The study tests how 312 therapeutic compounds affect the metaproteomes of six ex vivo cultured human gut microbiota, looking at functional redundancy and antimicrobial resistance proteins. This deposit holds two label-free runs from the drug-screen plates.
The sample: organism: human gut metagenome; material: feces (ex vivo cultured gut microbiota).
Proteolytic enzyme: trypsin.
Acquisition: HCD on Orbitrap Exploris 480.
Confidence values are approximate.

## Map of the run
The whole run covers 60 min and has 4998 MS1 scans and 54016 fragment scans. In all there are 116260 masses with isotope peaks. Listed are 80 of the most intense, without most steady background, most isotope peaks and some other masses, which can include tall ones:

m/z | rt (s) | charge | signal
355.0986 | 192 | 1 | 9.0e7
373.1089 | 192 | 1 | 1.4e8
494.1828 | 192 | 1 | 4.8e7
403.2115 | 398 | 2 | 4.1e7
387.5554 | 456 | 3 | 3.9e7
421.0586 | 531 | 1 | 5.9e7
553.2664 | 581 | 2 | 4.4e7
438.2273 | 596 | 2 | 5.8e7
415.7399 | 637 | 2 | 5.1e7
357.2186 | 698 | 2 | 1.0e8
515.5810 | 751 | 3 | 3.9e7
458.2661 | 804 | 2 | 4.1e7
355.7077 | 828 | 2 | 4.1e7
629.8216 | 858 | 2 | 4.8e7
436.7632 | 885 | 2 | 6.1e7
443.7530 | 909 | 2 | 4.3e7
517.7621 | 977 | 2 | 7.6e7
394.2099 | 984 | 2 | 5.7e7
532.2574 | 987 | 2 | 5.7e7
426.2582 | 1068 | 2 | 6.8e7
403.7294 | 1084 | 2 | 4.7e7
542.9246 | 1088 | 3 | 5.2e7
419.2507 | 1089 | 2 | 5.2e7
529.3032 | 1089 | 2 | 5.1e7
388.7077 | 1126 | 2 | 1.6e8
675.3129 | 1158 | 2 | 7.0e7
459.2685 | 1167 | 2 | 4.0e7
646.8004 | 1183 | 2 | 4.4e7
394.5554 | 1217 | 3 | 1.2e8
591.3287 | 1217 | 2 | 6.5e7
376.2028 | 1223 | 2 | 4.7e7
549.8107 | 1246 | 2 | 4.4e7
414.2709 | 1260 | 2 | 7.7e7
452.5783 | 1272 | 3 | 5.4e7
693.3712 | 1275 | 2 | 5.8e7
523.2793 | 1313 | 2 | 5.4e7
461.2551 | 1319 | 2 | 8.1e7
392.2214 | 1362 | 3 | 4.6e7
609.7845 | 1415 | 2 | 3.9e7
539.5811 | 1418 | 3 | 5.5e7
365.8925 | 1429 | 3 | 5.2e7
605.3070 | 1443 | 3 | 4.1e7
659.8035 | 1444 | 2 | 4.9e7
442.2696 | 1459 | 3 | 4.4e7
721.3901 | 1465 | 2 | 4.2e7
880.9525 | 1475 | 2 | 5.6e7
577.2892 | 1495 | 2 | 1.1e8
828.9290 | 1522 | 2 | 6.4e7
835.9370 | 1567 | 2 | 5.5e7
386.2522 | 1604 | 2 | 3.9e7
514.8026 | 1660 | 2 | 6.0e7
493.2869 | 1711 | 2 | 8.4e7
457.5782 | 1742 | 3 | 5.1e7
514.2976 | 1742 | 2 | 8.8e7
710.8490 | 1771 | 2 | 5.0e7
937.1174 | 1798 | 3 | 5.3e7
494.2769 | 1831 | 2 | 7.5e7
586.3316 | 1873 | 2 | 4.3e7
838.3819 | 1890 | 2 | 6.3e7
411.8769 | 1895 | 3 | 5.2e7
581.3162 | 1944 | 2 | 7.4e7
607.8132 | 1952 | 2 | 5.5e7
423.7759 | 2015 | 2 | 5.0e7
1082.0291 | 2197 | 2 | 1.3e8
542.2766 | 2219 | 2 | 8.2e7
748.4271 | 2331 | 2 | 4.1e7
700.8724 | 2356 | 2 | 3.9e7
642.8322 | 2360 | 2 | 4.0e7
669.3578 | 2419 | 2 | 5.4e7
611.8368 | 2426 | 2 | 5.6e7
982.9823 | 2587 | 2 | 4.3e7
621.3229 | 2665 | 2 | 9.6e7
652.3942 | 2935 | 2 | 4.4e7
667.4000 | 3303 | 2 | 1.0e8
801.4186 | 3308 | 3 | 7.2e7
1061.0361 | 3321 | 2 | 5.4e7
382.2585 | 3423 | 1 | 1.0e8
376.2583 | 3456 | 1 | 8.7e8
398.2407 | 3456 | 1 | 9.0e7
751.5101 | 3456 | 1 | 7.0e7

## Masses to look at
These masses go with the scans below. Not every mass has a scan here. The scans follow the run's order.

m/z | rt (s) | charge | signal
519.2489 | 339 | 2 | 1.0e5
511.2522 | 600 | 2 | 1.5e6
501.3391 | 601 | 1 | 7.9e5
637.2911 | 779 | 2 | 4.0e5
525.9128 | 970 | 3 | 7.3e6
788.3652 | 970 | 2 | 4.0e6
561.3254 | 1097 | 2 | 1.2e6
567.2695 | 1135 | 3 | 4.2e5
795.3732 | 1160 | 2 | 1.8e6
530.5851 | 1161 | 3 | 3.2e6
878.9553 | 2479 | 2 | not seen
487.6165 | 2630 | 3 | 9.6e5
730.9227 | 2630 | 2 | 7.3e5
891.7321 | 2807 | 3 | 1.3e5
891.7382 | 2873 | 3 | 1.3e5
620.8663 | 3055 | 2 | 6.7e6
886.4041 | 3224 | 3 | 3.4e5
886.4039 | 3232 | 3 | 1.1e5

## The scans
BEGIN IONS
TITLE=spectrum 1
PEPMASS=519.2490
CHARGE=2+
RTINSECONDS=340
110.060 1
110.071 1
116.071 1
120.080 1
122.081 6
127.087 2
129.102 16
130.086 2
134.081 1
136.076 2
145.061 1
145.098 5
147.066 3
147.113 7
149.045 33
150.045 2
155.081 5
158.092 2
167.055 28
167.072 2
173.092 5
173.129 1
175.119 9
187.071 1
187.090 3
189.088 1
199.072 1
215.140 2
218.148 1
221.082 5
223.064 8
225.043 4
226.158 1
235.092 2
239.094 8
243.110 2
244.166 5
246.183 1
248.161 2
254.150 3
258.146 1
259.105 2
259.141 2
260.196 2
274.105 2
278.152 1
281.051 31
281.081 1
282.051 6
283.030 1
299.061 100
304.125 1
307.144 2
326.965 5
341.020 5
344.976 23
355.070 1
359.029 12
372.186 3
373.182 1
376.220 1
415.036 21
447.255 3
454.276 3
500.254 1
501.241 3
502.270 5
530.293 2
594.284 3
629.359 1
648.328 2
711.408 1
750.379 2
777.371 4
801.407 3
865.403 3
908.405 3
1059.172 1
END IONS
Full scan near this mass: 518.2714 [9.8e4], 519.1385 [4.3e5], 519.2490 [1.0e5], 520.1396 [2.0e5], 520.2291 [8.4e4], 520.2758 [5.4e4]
Assignment: ATDGVM(ox)AQTK (confidence 0.90)
Labelled peaks: y1-H2O 129.10 | y1-NH3 130.09 | a2 145.10 | y1 147.11 | b2-H2O 155.08 | b2 173.09 | y2 248.16 | y3 376.22 | y4 447.26 | y5-CH4SO 530.29 | y5 594.28 | y6-CH4SO 629.36 | y7 750.38 | y8-CH4SO 801.41 | y8 865.40

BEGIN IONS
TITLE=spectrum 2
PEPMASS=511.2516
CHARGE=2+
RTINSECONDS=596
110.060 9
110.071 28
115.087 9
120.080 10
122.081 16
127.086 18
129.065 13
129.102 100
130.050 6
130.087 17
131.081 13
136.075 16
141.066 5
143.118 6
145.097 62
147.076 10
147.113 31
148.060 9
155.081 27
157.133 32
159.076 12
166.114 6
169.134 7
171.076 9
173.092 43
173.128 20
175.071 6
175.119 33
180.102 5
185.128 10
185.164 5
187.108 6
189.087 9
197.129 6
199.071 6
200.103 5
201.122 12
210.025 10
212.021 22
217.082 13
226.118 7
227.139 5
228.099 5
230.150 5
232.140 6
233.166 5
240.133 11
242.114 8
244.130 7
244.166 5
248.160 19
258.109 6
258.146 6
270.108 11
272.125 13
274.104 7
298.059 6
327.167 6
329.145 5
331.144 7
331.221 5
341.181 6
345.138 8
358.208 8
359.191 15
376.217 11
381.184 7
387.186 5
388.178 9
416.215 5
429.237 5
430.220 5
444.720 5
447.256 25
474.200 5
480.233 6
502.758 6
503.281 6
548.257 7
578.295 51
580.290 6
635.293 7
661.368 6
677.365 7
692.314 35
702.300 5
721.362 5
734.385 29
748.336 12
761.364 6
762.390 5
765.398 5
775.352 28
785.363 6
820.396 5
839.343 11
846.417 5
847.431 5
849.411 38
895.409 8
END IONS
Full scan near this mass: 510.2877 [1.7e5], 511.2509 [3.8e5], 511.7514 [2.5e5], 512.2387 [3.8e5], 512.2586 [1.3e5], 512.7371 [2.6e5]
Against scan 1, this peptide measures about 15.99 Da lighter. Shared peaks include scan 1's b2, y1, y2, y3 and y4. Moved by the same mass: that scan's y5 to 578.30, y7 to 734.39, y8 to 849.41.
Assignment: ATDGVMAQTK (confidence 0.99)
Labelled peaks: y1-H2O 129.10 | y1-NH3 130.09 | a2 145.10 | y1 147.11 | b2-H2O 155.08 | b2 173.09 | y2-H2O 230.15 | y2 248.16 | b3-H2O 270.11 | int(DGV) 272.13 | int(TDG) 274.10 | int(MAQ) 331.14 | b4 345.14 | y3-H2O 358.21 | y3-NH3 359.19 | y3 376.22 | y4 447.26 | y5 578.30 | y6 677.37 | y7 734.39 | y8 849.41

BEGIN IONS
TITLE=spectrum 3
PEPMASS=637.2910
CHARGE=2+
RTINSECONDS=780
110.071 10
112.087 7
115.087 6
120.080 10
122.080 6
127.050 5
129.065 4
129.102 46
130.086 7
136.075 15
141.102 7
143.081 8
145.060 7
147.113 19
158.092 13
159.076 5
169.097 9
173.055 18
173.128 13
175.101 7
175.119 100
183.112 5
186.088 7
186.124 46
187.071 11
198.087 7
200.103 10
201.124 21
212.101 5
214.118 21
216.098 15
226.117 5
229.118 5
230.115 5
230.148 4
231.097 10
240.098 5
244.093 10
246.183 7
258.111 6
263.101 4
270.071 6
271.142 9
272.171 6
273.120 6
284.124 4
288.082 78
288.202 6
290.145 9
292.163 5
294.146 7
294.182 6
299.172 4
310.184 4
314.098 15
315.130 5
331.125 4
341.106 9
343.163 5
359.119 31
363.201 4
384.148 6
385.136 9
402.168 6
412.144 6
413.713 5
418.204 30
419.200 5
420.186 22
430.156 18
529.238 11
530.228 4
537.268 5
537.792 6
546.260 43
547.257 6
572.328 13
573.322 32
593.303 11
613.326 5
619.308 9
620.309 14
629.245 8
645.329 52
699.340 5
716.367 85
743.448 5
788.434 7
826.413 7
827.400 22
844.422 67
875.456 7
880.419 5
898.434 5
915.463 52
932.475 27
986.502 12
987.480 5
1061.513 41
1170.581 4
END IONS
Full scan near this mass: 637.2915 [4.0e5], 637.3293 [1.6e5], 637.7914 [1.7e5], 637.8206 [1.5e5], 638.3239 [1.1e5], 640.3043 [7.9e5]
Assignment: DGDAAQAVQGADR (confidence 0.99)
Labelled peaks: imm R-NH3 112.09 | int(AA-CO) 115.09 | int(GA) 129.07 | int(AA) 143.08 | a2 145.06 | y1-NH3 158.09 | int(DA-CO) 159.08 | b2 173.06 | y1 175.12 | int(QG) 186.09 | int(DA) 187.07 | int(AQ) 200.10 | int(GDA) 244.09 | b3-H2O 270.07 | int(AAQ) 271.14 | y2-NH3 273.12 | b3 288.08 | y2 290.15 | int(QAV) 299.17 | int(GDAA) 315.13 | a4 331.13 | b4-H2O 341.11 | b4 359.12 | b5-H2O 412.14 | y8-H2O++ 413.71 | y4 418.20 | b5 430.16 | y5-NH3 529.24 | y5 546.26 | b7 629.25 | y6 645.33 | y7-NH3 699.34 | y7 716.37 | y8-H2O 826.41 | y8-NH3 827.40 | y8 844.42 | y9-NH3 898.43 | y9 915.46 | y10 986.50

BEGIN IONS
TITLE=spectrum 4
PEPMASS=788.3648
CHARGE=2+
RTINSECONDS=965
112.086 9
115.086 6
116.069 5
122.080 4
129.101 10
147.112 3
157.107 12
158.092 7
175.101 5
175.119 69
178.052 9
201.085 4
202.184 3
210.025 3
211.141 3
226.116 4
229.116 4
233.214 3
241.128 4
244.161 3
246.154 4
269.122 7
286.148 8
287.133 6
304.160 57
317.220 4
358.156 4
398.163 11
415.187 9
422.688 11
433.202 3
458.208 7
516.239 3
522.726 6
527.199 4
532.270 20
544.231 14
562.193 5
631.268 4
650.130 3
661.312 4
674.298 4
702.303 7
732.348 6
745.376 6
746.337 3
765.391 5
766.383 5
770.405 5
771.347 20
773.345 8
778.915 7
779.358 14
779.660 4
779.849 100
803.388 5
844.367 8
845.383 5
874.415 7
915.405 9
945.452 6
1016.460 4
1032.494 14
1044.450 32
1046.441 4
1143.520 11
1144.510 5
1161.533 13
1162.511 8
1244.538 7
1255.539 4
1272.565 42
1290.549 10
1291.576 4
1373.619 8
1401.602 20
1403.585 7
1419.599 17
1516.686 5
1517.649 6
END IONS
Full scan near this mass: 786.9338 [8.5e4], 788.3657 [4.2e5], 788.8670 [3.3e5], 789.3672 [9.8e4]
Assignment: REEESAAAAEVEER (confidence 0.99)
Labelled peaks: imm R-NH3 112.09 | y1-H2O 157.11 | y1-NH3 158.09 | y1 175.12 | int(AE) 201.09 | int(EV) 229.12 | b2-NH3 269.12 | b2 286.15 | y2-NH3 287.13 | y2 304.16 | int(EVE) 358.16 | b3-NH3 398.16 | b3 415.19 | b8++ 422.69 | y3 433.20 | b9++ 458.21 | a4 516.24 | b10++ 522.73 | b4-NH3 527.20 | y4 532.27 | b4 544.23 | b5 631.27 | y5 661.31 | b6 702.30 | y6 732.35 | b7 773.35 | p-H2O++ 779.36 | p-NH3++ 779.85 | y7 803.39 | b8 844.37 | y8 874.42 | b9 915.41 | y9 945.45 | a10 1016.46 | y10 1032.49 | b10 1044.45 | b11 1143.52 | y11-NH3 1144.51 | y11 1161.53 | b12-NH3 1255.54 | b12 1272.57 | y12 1290.55 | b13 1401.60 | y13 1419.60

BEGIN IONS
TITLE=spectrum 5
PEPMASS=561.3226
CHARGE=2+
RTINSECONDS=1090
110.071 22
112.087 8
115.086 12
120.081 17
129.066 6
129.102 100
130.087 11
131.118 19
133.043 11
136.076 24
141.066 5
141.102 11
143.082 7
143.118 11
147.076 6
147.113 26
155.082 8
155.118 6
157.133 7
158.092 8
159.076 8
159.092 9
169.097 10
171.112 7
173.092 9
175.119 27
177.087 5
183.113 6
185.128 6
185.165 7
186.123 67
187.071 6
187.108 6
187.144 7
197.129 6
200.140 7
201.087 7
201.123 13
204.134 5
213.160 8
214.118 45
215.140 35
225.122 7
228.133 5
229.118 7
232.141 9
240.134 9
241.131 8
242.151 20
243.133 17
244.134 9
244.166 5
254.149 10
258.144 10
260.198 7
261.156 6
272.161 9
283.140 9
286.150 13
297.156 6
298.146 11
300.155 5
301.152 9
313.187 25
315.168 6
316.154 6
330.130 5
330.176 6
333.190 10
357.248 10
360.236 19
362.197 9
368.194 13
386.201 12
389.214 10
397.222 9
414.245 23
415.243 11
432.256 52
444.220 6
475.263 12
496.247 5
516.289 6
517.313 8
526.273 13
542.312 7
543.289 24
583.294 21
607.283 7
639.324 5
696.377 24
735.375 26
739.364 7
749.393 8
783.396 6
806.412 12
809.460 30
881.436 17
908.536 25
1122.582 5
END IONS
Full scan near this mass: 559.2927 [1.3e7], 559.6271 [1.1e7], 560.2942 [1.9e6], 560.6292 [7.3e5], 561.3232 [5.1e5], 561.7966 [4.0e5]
Assignment: NVVLLGHGGAGK (confidence 0.99)
Labelled peaks: imm H 110.07 | y1-H2O 129.10 | y1-NH3 130.09 | y1 147.11 | a2 186.12 | y2-NH3 187.11 | y2 204.13 | b2 214.12 | y3-NH3 258.14 | b3 313.19 | y4-NH3 315.17 | y5 389.21 | y6 526.27 | y7 583.29 | y8 696.38 | y9 809.46 | y10 908.54

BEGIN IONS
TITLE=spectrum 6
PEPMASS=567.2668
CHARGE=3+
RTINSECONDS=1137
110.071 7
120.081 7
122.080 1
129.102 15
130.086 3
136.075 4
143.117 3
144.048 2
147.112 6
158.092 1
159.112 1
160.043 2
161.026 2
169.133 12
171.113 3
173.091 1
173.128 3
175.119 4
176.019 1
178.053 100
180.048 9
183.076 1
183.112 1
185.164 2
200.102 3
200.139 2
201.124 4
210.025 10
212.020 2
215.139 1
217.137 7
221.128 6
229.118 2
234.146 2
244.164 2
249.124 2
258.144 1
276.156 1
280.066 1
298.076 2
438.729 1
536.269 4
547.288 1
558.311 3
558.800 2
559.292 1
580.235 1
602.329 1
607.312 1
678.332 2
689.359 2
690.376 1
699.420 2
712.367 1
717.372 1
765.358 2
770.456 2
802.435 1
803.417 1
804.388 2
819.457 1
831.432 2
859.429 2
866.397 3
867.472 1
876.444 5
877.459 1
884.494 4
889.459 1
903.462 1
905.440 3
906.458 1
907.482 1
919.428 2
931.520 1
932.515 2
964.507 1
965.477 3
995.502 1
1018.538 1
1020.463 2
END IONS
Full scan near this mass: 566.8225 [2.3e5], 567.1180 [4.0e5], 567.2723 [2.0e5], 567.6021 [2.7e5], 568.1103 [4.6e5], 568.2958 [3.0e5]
Assignment: IMPNHAC(cam)PTAAPYEK (confidence 0.90)
Labelled peaks: imm H 110.07 | y1-H2O 129.10 | y1-NH3 130.09 | imm Y 136.08 | y1 147.11 | a2 217.14 | y2-H2O 258.14 | y2 276.16 | y8++ 438.73 | y4 536.27 | y5 607.31 | y8-NH3 859.43 | y8 876.44

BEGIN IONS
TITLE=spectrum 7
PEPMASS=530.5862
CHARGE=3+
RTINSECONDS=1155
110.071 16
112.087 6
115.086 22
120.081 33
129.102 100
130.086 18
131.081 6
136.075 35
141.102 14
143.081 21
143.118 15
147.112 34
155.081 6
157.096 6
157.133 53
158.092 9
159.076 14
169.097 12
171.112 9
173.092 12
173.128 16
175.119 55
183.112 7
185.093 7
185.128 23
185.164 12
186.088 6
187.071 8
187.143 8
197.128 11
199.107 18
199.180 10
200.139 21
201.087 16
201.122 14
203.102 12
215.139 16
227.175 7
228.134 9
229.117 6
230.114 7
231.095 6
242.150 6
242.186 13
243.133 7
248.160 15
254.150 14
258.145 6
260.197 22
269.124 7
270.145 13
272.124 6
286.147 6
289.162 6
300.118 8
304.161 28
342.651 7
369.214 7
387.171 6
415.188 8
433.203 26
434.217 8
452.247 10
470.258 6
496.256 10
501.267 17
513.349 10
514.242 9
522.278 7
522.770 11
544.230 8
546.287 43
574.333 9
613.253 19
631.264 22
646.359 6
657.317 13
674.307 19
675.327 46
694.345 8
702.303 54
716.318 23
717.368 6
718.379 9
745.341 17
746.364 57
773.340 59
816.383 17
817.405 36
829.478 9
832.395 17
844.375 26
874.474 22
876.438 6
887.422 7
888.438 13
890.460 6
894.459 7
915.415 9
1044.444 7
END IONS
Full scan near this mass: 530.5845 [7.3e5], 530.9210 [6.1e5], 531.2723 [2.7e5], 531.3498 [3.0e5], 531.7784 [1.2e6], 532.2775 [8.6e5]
Compared with scan 4, this peptide measures about 14.02 Da heavier. Shared peaks include that scan's b5, b6, b7, b8, b9, b10, y1 and y2. Shifted by that mass: that scan's y4 to 546.29, y5 to 675.33, y6 to 746.36, y7 to 817.41, y8 to 888.44.
Assignment: REEESAAAAEVE(me)ER (confidence 0.55) or REEESAAAAE(me)VEER (confidence 0.05) or none of these (confidence 0.40)
Labelled peaks, taking the likeliest candidate: imm R-NH3 112.09 | y1-NH3 158.09 | y1 175.12 | int(SAA) 230.11 | b2-NH3 269.12 | int(AAE) 272.12 | b2 286.15 | y2 304.16 | b6-H2O++ 342.65 | b7++ 387.17 | b3 415.19 | b4 544.23 | y4 546.29 | b5-H2O 613.25 | b5 631.26 | y5-H2O 657.32 | a6 674.31 | y5 675.33 | b6 702.30 | a7 745.34 | y6 746.36 | b7 773.34 | a8 816.38 | y7 817.41 | b8 844.38 | a9 887.42 | y8 888.44 | b9 915.42 | b10 1044.44

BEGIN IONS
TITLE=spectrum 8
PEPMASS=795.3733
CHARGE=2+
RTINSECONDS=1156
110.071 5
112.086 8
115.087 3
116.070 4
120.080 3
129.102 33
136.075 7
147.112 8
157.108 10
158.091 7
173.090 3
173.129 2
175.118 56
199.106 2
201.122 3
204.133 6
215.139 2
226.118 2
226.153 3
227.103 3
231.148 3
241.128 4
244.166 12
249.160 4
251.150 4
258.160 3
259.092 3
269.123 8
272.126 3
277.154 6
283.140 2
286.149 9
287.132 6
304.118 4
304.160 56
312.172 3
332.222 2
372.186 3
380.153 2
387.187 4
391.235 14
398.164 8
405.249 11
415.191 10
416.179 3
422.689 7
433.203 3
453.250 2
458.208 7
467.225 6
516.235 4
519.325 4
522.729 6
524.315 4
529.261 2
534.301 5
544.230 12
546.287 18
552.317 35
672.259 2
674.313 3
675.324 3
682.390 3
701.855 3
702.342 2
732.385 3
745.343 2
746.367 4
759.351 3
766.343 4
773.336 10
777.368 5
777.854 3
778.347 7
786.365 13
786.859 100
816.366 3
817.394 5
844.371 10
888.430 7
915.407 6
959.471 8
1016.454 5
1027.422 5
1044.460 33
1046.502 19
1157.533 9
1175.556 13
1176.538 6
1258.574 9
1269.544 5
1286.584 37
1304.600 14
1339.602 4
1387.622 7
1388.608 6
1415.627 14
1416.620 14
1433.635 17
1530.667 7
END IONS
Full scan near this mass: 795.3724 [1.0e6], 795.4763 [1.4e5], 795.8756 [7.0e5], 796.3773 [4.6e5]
Assignment: REEESAAAAEVE(me)ER (confidence 0.35) or none of these (confidence 0.65)
Labelled peaks: imm R-NH3 112.09 | y1-H2O 157.11 | y1-NH3 158.09 | y1 175.12 | a2 258.16 | int(EE) 259.09 | b2-NH3 269.12 | b2 286.15 | y2-NH3 287.13 | y2 304.16 | b3-NH3 398.16 | b3 415.19 | b8++ 422.69 | b9++ 458.21 | a4 516.24 | b10++ 522.73 | y4-NH3 529.26 | b4 544.23 | y4 546.29 | y5 675.32 | a7 745.34 | y6 746.37 | b7 773.34 | p-H2O++ 786.37 | p-NH3++ 786.86 | y7 817.39 | b8 844.37 | y8 888.43 | b9 915.41 | y9 959.47 | a10 1016.45 | b10-NH3 1027.42 | b10 1044.46 | y10 1046.50 | y11-H2O 1157.53 | y11 1175.56 | a12 1258.57 | b12-NH3 1269.54 | b12 1286.58 | y12 1304.60 | a13 1387.62 | b13 1415.63 | y13-NH3 1416.62 | y13 1433.64

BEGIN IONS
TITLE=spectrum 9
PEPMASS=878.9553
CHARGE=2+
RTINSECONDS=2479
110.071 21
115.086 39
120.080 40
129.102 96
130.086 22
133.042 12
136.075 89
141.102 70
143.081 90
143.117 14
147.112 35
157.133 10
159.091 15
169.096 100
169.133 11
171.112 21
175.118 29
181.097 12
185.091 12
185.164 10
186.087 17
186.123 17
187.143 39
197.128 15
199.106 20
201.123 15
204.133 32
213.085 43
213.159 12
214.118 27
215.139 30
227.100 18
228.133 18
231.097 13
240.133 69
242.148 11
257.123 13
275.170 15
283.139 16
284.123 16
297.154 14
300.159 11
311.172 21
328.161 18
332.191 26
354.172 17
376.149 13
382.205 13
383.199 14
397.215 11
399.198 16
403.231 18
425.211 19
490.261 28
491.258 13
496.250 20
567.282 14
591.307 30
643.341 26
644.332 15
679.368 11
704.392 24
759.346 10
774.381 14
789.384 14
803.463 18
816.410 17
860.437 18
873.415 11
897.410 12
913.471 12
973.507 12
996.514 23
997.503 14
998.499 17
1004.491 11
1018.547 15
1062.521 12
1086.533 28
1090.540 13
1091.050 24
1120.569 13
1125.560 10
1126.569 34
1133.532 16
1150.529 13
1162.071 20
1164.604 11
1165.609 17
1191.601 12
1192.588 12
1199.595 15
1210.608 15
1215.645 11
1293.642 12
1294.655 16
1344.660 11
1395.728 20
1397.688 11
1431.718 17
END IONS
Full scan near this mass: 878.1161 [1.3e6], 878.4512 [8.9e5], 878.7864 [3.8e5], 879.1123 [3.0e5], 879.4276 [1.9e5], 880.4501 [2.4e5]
Assignment: unassigned

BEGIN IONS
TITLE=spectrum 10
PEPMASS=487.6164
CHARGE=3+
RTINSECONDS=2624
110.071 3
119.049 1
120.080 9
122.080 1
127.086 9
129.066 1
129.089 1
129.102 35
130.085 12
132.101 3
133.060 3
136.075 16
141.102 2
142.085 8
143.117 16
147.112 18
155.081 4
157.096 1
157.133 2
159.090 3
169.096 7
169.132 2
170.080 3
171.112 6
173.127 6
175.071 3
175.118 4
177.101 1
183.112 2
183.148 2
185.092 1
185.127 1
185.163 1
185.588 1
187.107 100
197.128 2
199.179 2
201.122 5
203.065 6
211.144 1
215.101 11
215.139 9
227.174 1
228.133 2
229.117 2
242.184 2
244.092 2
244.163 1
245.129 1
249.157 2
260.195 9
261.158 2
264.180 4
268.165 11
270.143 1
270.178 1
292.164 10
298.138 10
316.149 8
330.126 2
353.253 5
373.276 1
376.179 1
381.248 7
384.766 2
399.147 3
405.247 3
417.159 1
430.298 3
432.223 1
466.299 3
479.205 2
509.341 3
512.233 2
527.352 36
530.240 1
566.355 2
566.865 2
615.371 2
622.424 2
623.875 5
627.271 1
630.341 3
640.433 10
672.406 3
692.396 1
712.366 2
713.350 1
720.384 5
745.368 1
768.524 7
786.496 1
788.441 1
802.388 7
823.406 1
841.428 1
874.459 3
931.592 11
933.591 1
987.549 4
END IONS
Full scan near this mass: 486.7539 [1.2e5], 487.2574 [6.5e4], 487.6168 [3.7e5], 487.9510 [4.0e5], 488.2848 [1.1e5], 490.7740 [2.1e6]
Assignment: DVDSIYKIPGLLK (confidence 0.99)
Labelled peaks: int(PG-CO) 127.09 | y1-H2O 129.10 | y1-NH3 130.09 | imm Y 136.08 | int(GL-CO) 143.12 | y1 147.11 | int(PG) 155.08 | int(GL) 171.11 | int(SI-CO) 173.13 | int(DS-CO) 175.07 | int(SI-H2O) 183.11 | int(IP-CO) 183.15 | a2 187.11 | int(LL-CO) 199.18 | int(SI) 201.12 | int(DS) 203.07 | int(IP) 211.14 | b2 215.10 | int(LL) 227.17 | y2-H2O 242.18 | y2 260.20 | y5++ 264.18 | int(IPG) 268.17 | int(YK) 292.16 | int(DSI-H2O) 298.14 | int(DSI) 316.15 | b3 330.13 | y3 373.28 | int(IPGL) 381.25 | y7++ 384.77 | b4-H2O 399.15 | int(IYK) 405.25 | b4 417.16 | y4 430.30 | y8++ 466.30 | b5-H2O 512.23 | y5 527.35 | b5 530.24 | y10++ 566.36 | y11++ 623.88 | y6 640.43 | y7 768.52 | y8 931.59

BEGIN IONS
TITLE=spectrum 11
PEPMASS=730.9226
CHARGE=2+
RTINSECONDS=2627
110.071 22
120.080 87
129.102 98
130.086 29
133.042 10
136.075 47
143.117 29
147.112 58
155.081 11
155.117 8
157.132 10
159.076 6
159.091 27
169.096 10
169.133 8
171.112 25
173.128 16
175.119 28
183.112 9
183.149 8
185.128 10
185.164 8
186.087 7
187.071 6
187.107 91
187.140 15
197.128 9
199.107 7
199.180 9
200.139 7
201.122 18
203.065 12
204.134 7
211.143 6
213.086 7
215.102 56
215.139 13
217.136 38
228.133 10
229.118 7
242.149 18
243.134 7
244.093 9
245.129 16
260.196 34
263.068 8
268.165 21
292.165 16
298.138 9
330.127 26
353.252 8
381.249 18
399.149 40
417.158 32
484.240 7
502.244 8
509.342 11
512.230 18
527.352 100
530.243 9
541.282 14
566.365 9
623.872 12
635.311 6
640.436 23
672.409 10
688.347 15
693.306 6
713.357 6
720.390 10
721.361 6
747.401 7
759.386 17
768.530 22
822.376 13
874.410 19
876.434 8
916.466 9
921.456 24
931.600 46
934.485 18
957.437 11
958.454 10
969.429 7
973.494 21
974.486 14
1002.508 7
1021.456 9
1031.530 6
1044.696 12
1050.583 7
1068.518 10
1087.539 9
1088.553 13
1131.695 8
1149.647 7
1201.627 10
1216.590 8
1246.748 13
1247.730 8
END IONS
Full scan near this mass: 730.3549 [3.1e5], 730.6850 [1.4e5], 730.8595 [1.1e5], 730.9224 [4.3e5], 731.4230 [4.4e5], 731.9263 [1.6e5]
The same neutral mass as scan 10, in a different charge state and at about the same time. Recurring here: scan 10's y1, y2, y5, y6, y7, y8, y10++ and y11++.
Assignment: DVDSIYKIPGLLK (confidence 0.99)
Labelled peaks: y1-H2O 129.10 | y1-NH3 130.09 | imm Y 136.08 | int(GL-CO) 143.12 | y1 147.11 | int(PG) 155.08 | int(GL) 171.11 | int(SI-CO) 173.13 | int(SI-H2O) 183.11 | int(IP-CO) 183.15 | a2 187.11 | int(SI) 201.12 | int(DS) 203.07 | int(IP) 211.14 | b2 215.10 | y2 260.20 | int(IPG) 268.17 | int(YK) 292.17 | b3 330.13 | int(IPGL) 381.25 | b4-H2O 399.15 | b4 417.16 | b5-H2O 512.23 | y5 527.35 | b5 530.24 | y10++ 566.37 | y11++ 623.87 | y6 640.44 | b6 693.31 | y7 768.53 | b8-H2O 916.47 | y8 931.60 | b8 934.49 | b9 1031.53 | b10 1088.55 | y10 1131.70 | b11 1201.63 | y11 1246.75

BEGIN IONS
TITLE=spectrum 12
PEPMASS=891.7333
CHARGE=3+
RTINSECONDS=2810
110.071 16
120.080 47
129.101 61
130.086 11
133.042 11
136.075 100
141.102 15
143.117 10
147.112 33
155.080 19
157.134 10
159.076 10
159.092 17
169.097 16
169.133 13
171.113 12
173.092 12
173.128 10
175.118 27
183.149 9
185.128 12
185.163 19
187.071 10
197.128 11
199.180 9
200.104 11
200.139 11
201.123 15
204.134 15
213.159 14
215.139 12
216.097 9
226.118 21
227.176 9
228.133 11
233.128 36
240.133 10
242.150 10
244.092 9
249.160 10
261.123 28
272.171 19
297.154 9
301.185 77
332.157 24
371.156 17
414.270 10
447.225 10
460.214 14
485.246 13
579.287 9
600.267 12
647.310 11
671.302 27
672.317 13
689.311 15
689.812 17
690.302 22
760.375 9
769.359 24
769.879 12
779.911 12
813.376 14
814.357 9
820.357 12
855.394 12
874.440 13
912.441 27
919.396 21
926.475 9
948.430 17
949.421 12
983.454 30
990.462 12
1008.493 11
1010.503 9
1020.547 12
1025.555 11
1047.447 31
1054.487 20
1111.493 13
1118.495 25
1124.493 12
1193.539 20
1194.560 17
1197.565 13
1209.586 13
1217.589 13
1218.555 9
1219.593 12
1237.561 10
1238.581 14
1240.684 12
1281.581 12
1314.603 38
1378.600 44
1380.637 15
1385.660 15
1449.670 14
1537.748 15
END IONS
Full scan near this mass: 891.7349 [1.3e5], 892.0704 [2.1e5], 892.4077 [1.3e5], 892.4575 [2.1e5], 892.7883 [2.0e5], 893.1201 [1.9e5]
Assignment: ATASESAAMQYIAPYAGATM(ox)GEYFR (confidence 0.99)
Labelled peaks: imm F 120.08 | imm Y 136.08 | b2-H2O 155.08 | b2 173.09 | y1 175.12 | int(AGA) 200.10 | b3-H2O 226.12 | y3 485.25 | b7-H2O 600.27 | y5 671.30 | b8 689.31 | y12++ 689.81 | b9 820.36 | y7 919.40 | y9-CH4SO 983.45 | y9 1047.45 | b11 1111.49 | y10 1118.50 | y11 1281.58 | y12 1378.60 | y13 1449.67

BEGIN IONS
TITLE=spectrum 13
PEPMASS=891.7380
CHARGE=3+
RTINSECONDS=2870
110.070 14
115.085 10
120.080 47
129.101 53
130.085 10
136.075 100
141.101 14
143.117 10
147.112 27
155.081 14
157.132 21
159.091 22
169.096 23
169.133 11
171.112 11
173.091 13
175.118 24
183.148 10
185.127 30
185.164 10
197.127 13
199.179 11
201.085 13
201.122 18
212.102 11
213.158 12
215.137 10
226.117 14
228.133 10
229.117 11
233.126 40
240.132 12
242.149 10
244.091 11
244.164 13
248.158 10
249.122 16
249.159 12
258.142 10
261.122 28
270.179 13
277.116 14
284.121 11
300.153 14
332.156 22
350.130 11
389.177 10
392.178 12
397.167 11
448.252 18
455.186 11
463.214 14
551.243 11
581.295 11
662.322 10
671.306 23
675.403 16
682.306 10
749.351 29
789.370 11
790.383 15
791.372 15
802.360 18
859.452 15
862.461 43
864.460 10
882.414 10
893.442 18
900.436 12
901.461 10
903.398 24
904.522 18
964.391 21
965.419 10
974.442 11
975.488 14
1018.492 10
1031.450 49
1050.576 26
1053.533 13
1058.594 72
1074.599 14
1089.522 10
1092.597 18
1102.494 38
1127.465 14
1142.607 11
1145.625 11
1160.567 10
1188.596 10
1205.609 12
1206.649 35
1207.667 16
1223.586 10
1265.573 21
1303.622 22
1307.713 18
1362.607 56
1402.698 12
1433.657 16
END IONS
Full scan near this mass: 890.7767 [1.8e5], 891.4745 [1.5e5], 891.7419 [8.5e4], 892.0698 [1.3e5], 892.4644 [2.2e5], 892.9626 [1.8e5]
The same precursor as scan 12. A modification may sit on another residue here, which would move the fragments between the two sites. Recurring here: that scan's b2, y1 and y5.
Assignment: ATASESAAM(ox)QYIAPYAGATMGEYFR (confidence 0.99)
Labelled peaks: imm F 120.08 | imm Y 136.08 | b2-H2O 155.08 | b2 173.09 | y1 175.12 | b3-H2O 226.12 | int(APY) 332.16 | int(GEY) 350.13 | int(PYAG) 389.18 | y5 671.31 | y6 802.36 | y7 903.40 | b10 964.39 | y8 974.44 | y9 1031.45 | y10 1102.49 | b11 1127.47 | y11 1265.57 | y12 1362.61 | y13 1433.66

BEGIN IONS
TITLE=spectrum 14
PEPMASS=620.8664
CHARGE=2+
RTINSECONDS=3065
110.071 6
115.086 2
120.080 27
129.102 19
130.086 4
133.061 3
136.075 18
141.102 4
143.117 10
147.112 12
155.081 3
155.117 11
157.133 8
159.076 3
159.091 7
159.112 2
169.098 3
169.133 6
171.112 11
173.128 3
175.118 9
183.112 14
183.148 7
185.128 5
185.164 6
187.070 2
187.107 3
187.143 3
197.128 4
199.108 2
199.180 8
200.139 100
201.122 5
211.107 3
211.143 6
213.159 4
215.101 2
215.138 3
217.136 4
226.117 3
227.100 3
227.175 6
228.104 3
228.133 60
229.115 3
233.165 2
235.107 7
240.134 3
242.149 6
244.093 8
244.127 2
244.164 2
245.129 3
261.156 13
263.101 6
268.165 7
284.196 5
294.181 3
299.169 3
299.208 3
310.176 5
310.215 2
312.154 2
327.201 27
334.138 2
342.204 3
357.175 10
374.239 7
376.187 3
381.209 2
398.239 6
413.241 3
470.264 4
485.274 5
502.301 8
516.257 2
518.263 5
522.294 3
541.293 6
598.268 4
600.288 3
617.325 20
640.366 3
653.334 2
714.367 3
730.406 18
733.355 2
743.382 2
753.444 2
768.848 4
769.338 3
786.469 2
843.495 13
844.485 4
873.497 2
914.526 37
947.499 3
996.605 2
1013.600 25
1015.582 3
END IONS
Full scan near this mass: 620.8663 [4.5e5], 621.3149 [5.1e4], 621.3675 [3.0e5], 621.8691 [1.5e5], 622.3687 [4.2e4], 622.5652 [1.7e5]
Assignment: NLVALIDQLNK (confidence 0.99)
Labelled peaks: y1-H2O 129.10 | y1-NH3 130.09 | int(VA-CO) 143.12 | y1 147.11 | int(AL-CO) 157.13 | int(VA) 171.11 | int(AL) 185.13 | int(LV-CO) 185.16 | int(LI-CO) 199.18 | a2 200.14 | b2-NH3 211.11 | int(LV) 213.16 | int(LI) 227.18 | b2 228.13 | int(QL) 242.15 | int(DQ) 244.09 | y2-NH3 244.13 | y2 261.16 | int(LVA) 284.20 | a3 299.21 | b3-NH3 310.18 | b3 327.20 | int(LID) 342.20 | int(IDQ) 357.18 | y3 374.24 | b4-NH3 381.21 | b4 398.24 | y7-H2O++ 413.24 | y4-NH3 485.27 | y4 502.30 | y5-NH3 600.29 | y5 617.33 | y6 730.41 | y7 843.50 | y8 914.53 | y9 1013.60

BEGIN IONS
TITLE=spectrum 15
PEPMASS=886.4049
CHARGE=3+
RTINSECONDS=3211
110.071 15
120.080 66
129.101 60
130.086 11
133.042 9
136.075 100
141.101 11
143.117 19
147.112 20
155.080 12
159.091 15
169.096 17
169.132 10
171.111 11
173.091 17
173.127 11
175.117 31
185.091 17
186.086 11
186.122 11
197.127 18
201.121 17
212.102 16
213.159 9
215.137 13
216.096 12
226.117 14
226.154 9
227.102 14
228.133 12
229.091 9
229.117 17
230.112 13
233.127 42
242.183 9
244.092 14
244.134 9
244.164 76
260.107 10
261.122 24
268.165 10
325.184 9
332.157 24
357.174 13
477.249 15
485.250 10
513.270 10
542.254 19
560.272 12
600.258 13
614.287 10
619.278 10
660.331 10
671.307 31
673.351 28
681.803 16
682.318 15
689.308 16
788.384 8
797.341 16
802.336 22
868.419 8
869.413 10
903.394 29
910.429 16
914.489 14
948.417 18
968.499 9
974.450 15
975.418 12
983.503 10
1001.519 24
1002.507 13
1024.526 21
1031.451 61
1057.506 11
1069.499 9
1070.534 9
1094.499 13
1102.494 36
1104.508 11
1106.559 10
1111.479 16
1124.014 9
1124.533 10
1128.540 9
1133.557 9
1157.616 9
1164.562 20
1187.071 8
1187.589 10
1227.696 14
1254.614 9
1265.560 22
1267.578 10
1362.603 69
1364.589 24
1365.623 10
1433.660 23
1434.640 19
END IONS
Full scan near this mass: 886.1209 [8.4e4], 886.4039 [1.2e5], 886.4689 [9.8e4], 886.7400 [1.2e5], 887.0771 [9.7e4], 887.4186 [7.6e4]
Compared with scan 12, this peptide measures about 15.99 Da lighter. Shared peaks include scan 12's b2, b8, b11, y1, y3 and y5. Shifted by that mass, divided by the ion's charge: scan 12's y7 to 903.39, y9 to 1031.45, y10 to 1102.49, y12 to 1362.60, y12++ to 681.80.
Assignment: ATASESAAMQYIAPYAGATMGEYFR (confidence 0.99)
Labelled peaks: imm F 120.08 | imm Y 136.08 | b2-H2O 155.08 | b2 173.09 | y1 175.12 | int(SAA-H2O) 212.10 | b3-H2O 226.12 | int(SAA) 230.11 | b3 244.13 | int(APY) 332.16 | y3 485.25 | b7-H2O 600.26 | y4 614.29 | y5 671.31 | y12++ 681.80 | b8 689.31 | b9-H2O 802.34 | y7 903.39 | y16-H2O++ 910.43 | b10 948.42 | y8 974.45 | y9 1031.45 | y10 1102.49 | b11 1111.48 | y11 1265.56 | y12 1362.60 | y13 1433.66

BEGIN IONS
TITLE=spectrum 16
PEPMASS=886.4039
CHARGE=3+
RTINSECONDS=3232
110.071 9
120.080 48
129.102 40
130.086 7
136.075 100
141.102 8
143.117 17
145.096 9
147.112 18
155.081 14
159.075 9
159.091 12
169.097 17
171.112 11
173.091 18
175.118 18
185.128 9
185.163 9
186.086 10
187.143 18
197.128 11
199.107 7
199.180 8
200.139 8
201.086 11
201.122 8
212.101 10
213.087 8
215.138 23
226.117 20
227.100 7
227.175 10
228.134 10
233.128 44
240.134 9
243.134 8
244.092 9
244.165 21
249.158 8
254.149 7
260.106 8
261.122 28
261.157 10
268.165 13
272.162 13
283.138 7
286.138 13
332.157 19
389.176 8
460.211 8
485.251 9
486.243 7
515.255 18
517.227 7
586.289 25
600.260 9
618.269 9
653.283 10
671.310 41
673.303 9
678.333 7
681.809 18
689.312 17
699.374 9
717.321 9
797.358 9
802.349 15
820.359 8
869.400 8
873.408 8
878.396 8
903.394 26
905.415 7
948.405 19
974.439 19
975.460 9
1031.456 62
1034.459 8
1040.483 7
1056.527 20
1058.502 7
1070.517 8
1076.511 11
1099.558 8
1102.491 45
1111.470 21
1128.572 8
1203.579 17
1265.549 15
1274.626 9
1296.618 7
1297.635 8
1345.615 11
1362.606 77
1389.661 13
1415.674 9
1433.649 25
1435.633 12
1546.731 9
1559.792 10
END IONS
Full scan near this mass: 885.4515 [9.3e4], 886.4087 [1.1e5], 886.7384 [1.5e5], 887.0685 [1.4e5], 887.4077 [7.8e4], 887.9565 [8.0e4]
Same precursor as scan 15 and at about the same time. Recurring here: that scan's y7, y8, y9, y10, y11, y12, y12++ and y13.
Assignment: ATASESAAMQYIAPYAGATMGEYFR (confidence 0.99)
Labelled peaks: imm F 120.08 | imm Y 136.08 | int(AP-CO) 141.10 | a2 145.10 | b2-H2O 155.08 | int(AS) 159.08 | int(AP) 169.10 | b2 173.09 | y1 175.12 | int(IA) 185.13 | b3-H2O 226.12 | int(PY-CO) 233.13 | y3++ 243.13 | int(MQ) 260.11 | int(PY) 261.12 | int(APY) 332.16 | y3 485.25 | b7-H2O 600.26 | b7 618.27 | y5 671.31 | y12-NH3++ 673.30 | y12++ 681.81 | b8 689.31 | y13++ 717.32 | y6 802.35 | b9 820.36 | y7 903.39 | b10 948.41 | y8 974.44 | y9 1031.46 | y10 1102.49 | b11 1111.47 | y11 1265.55 | y12 1362.61 | y13 1433.65 | y14 1546.73

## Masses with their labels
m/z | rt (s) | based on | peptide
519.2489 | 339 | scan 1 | ATDGVM(ox)AQTK
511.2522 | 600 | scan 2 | ATDGVMAQTK
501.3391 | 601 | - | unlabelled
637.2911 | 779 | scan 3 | DGDAAQAVQGADR
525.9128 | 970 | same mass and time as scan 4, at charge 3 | REEESAAAAEVEER
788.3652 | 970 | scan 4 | REEESAAAAEVEER
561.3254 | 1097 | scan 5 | NVVLLGHGGAGK
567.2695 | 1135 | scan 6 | IMPNHAC(cam)PTAAPYEK
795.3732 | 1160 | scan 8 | REEESAAAAEVE(me)ER (only a guess)
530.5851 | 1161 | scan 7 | REEESAAAAEVE(me)ER (uncertain)
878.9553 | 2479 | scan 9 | unlabelled
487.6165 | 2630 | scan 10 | DVDSIYKIPGLLK
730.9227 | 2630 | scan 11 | DVDSIYKIPGLLK
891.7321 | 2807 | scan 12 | ATASESAAMQYIAPYAGATM(ox)GEYFR
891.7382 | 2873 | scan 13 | ATASESAAM(ox)QYIAPYAGATMGEYFR
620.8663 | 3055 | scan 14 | NLVALIDQLNK
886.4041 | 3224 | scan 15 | ATASESAAMQYIAPYAGATMGEYFR
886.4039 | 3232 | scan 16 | ATASESAAMQYIAPYAGATMGEYFR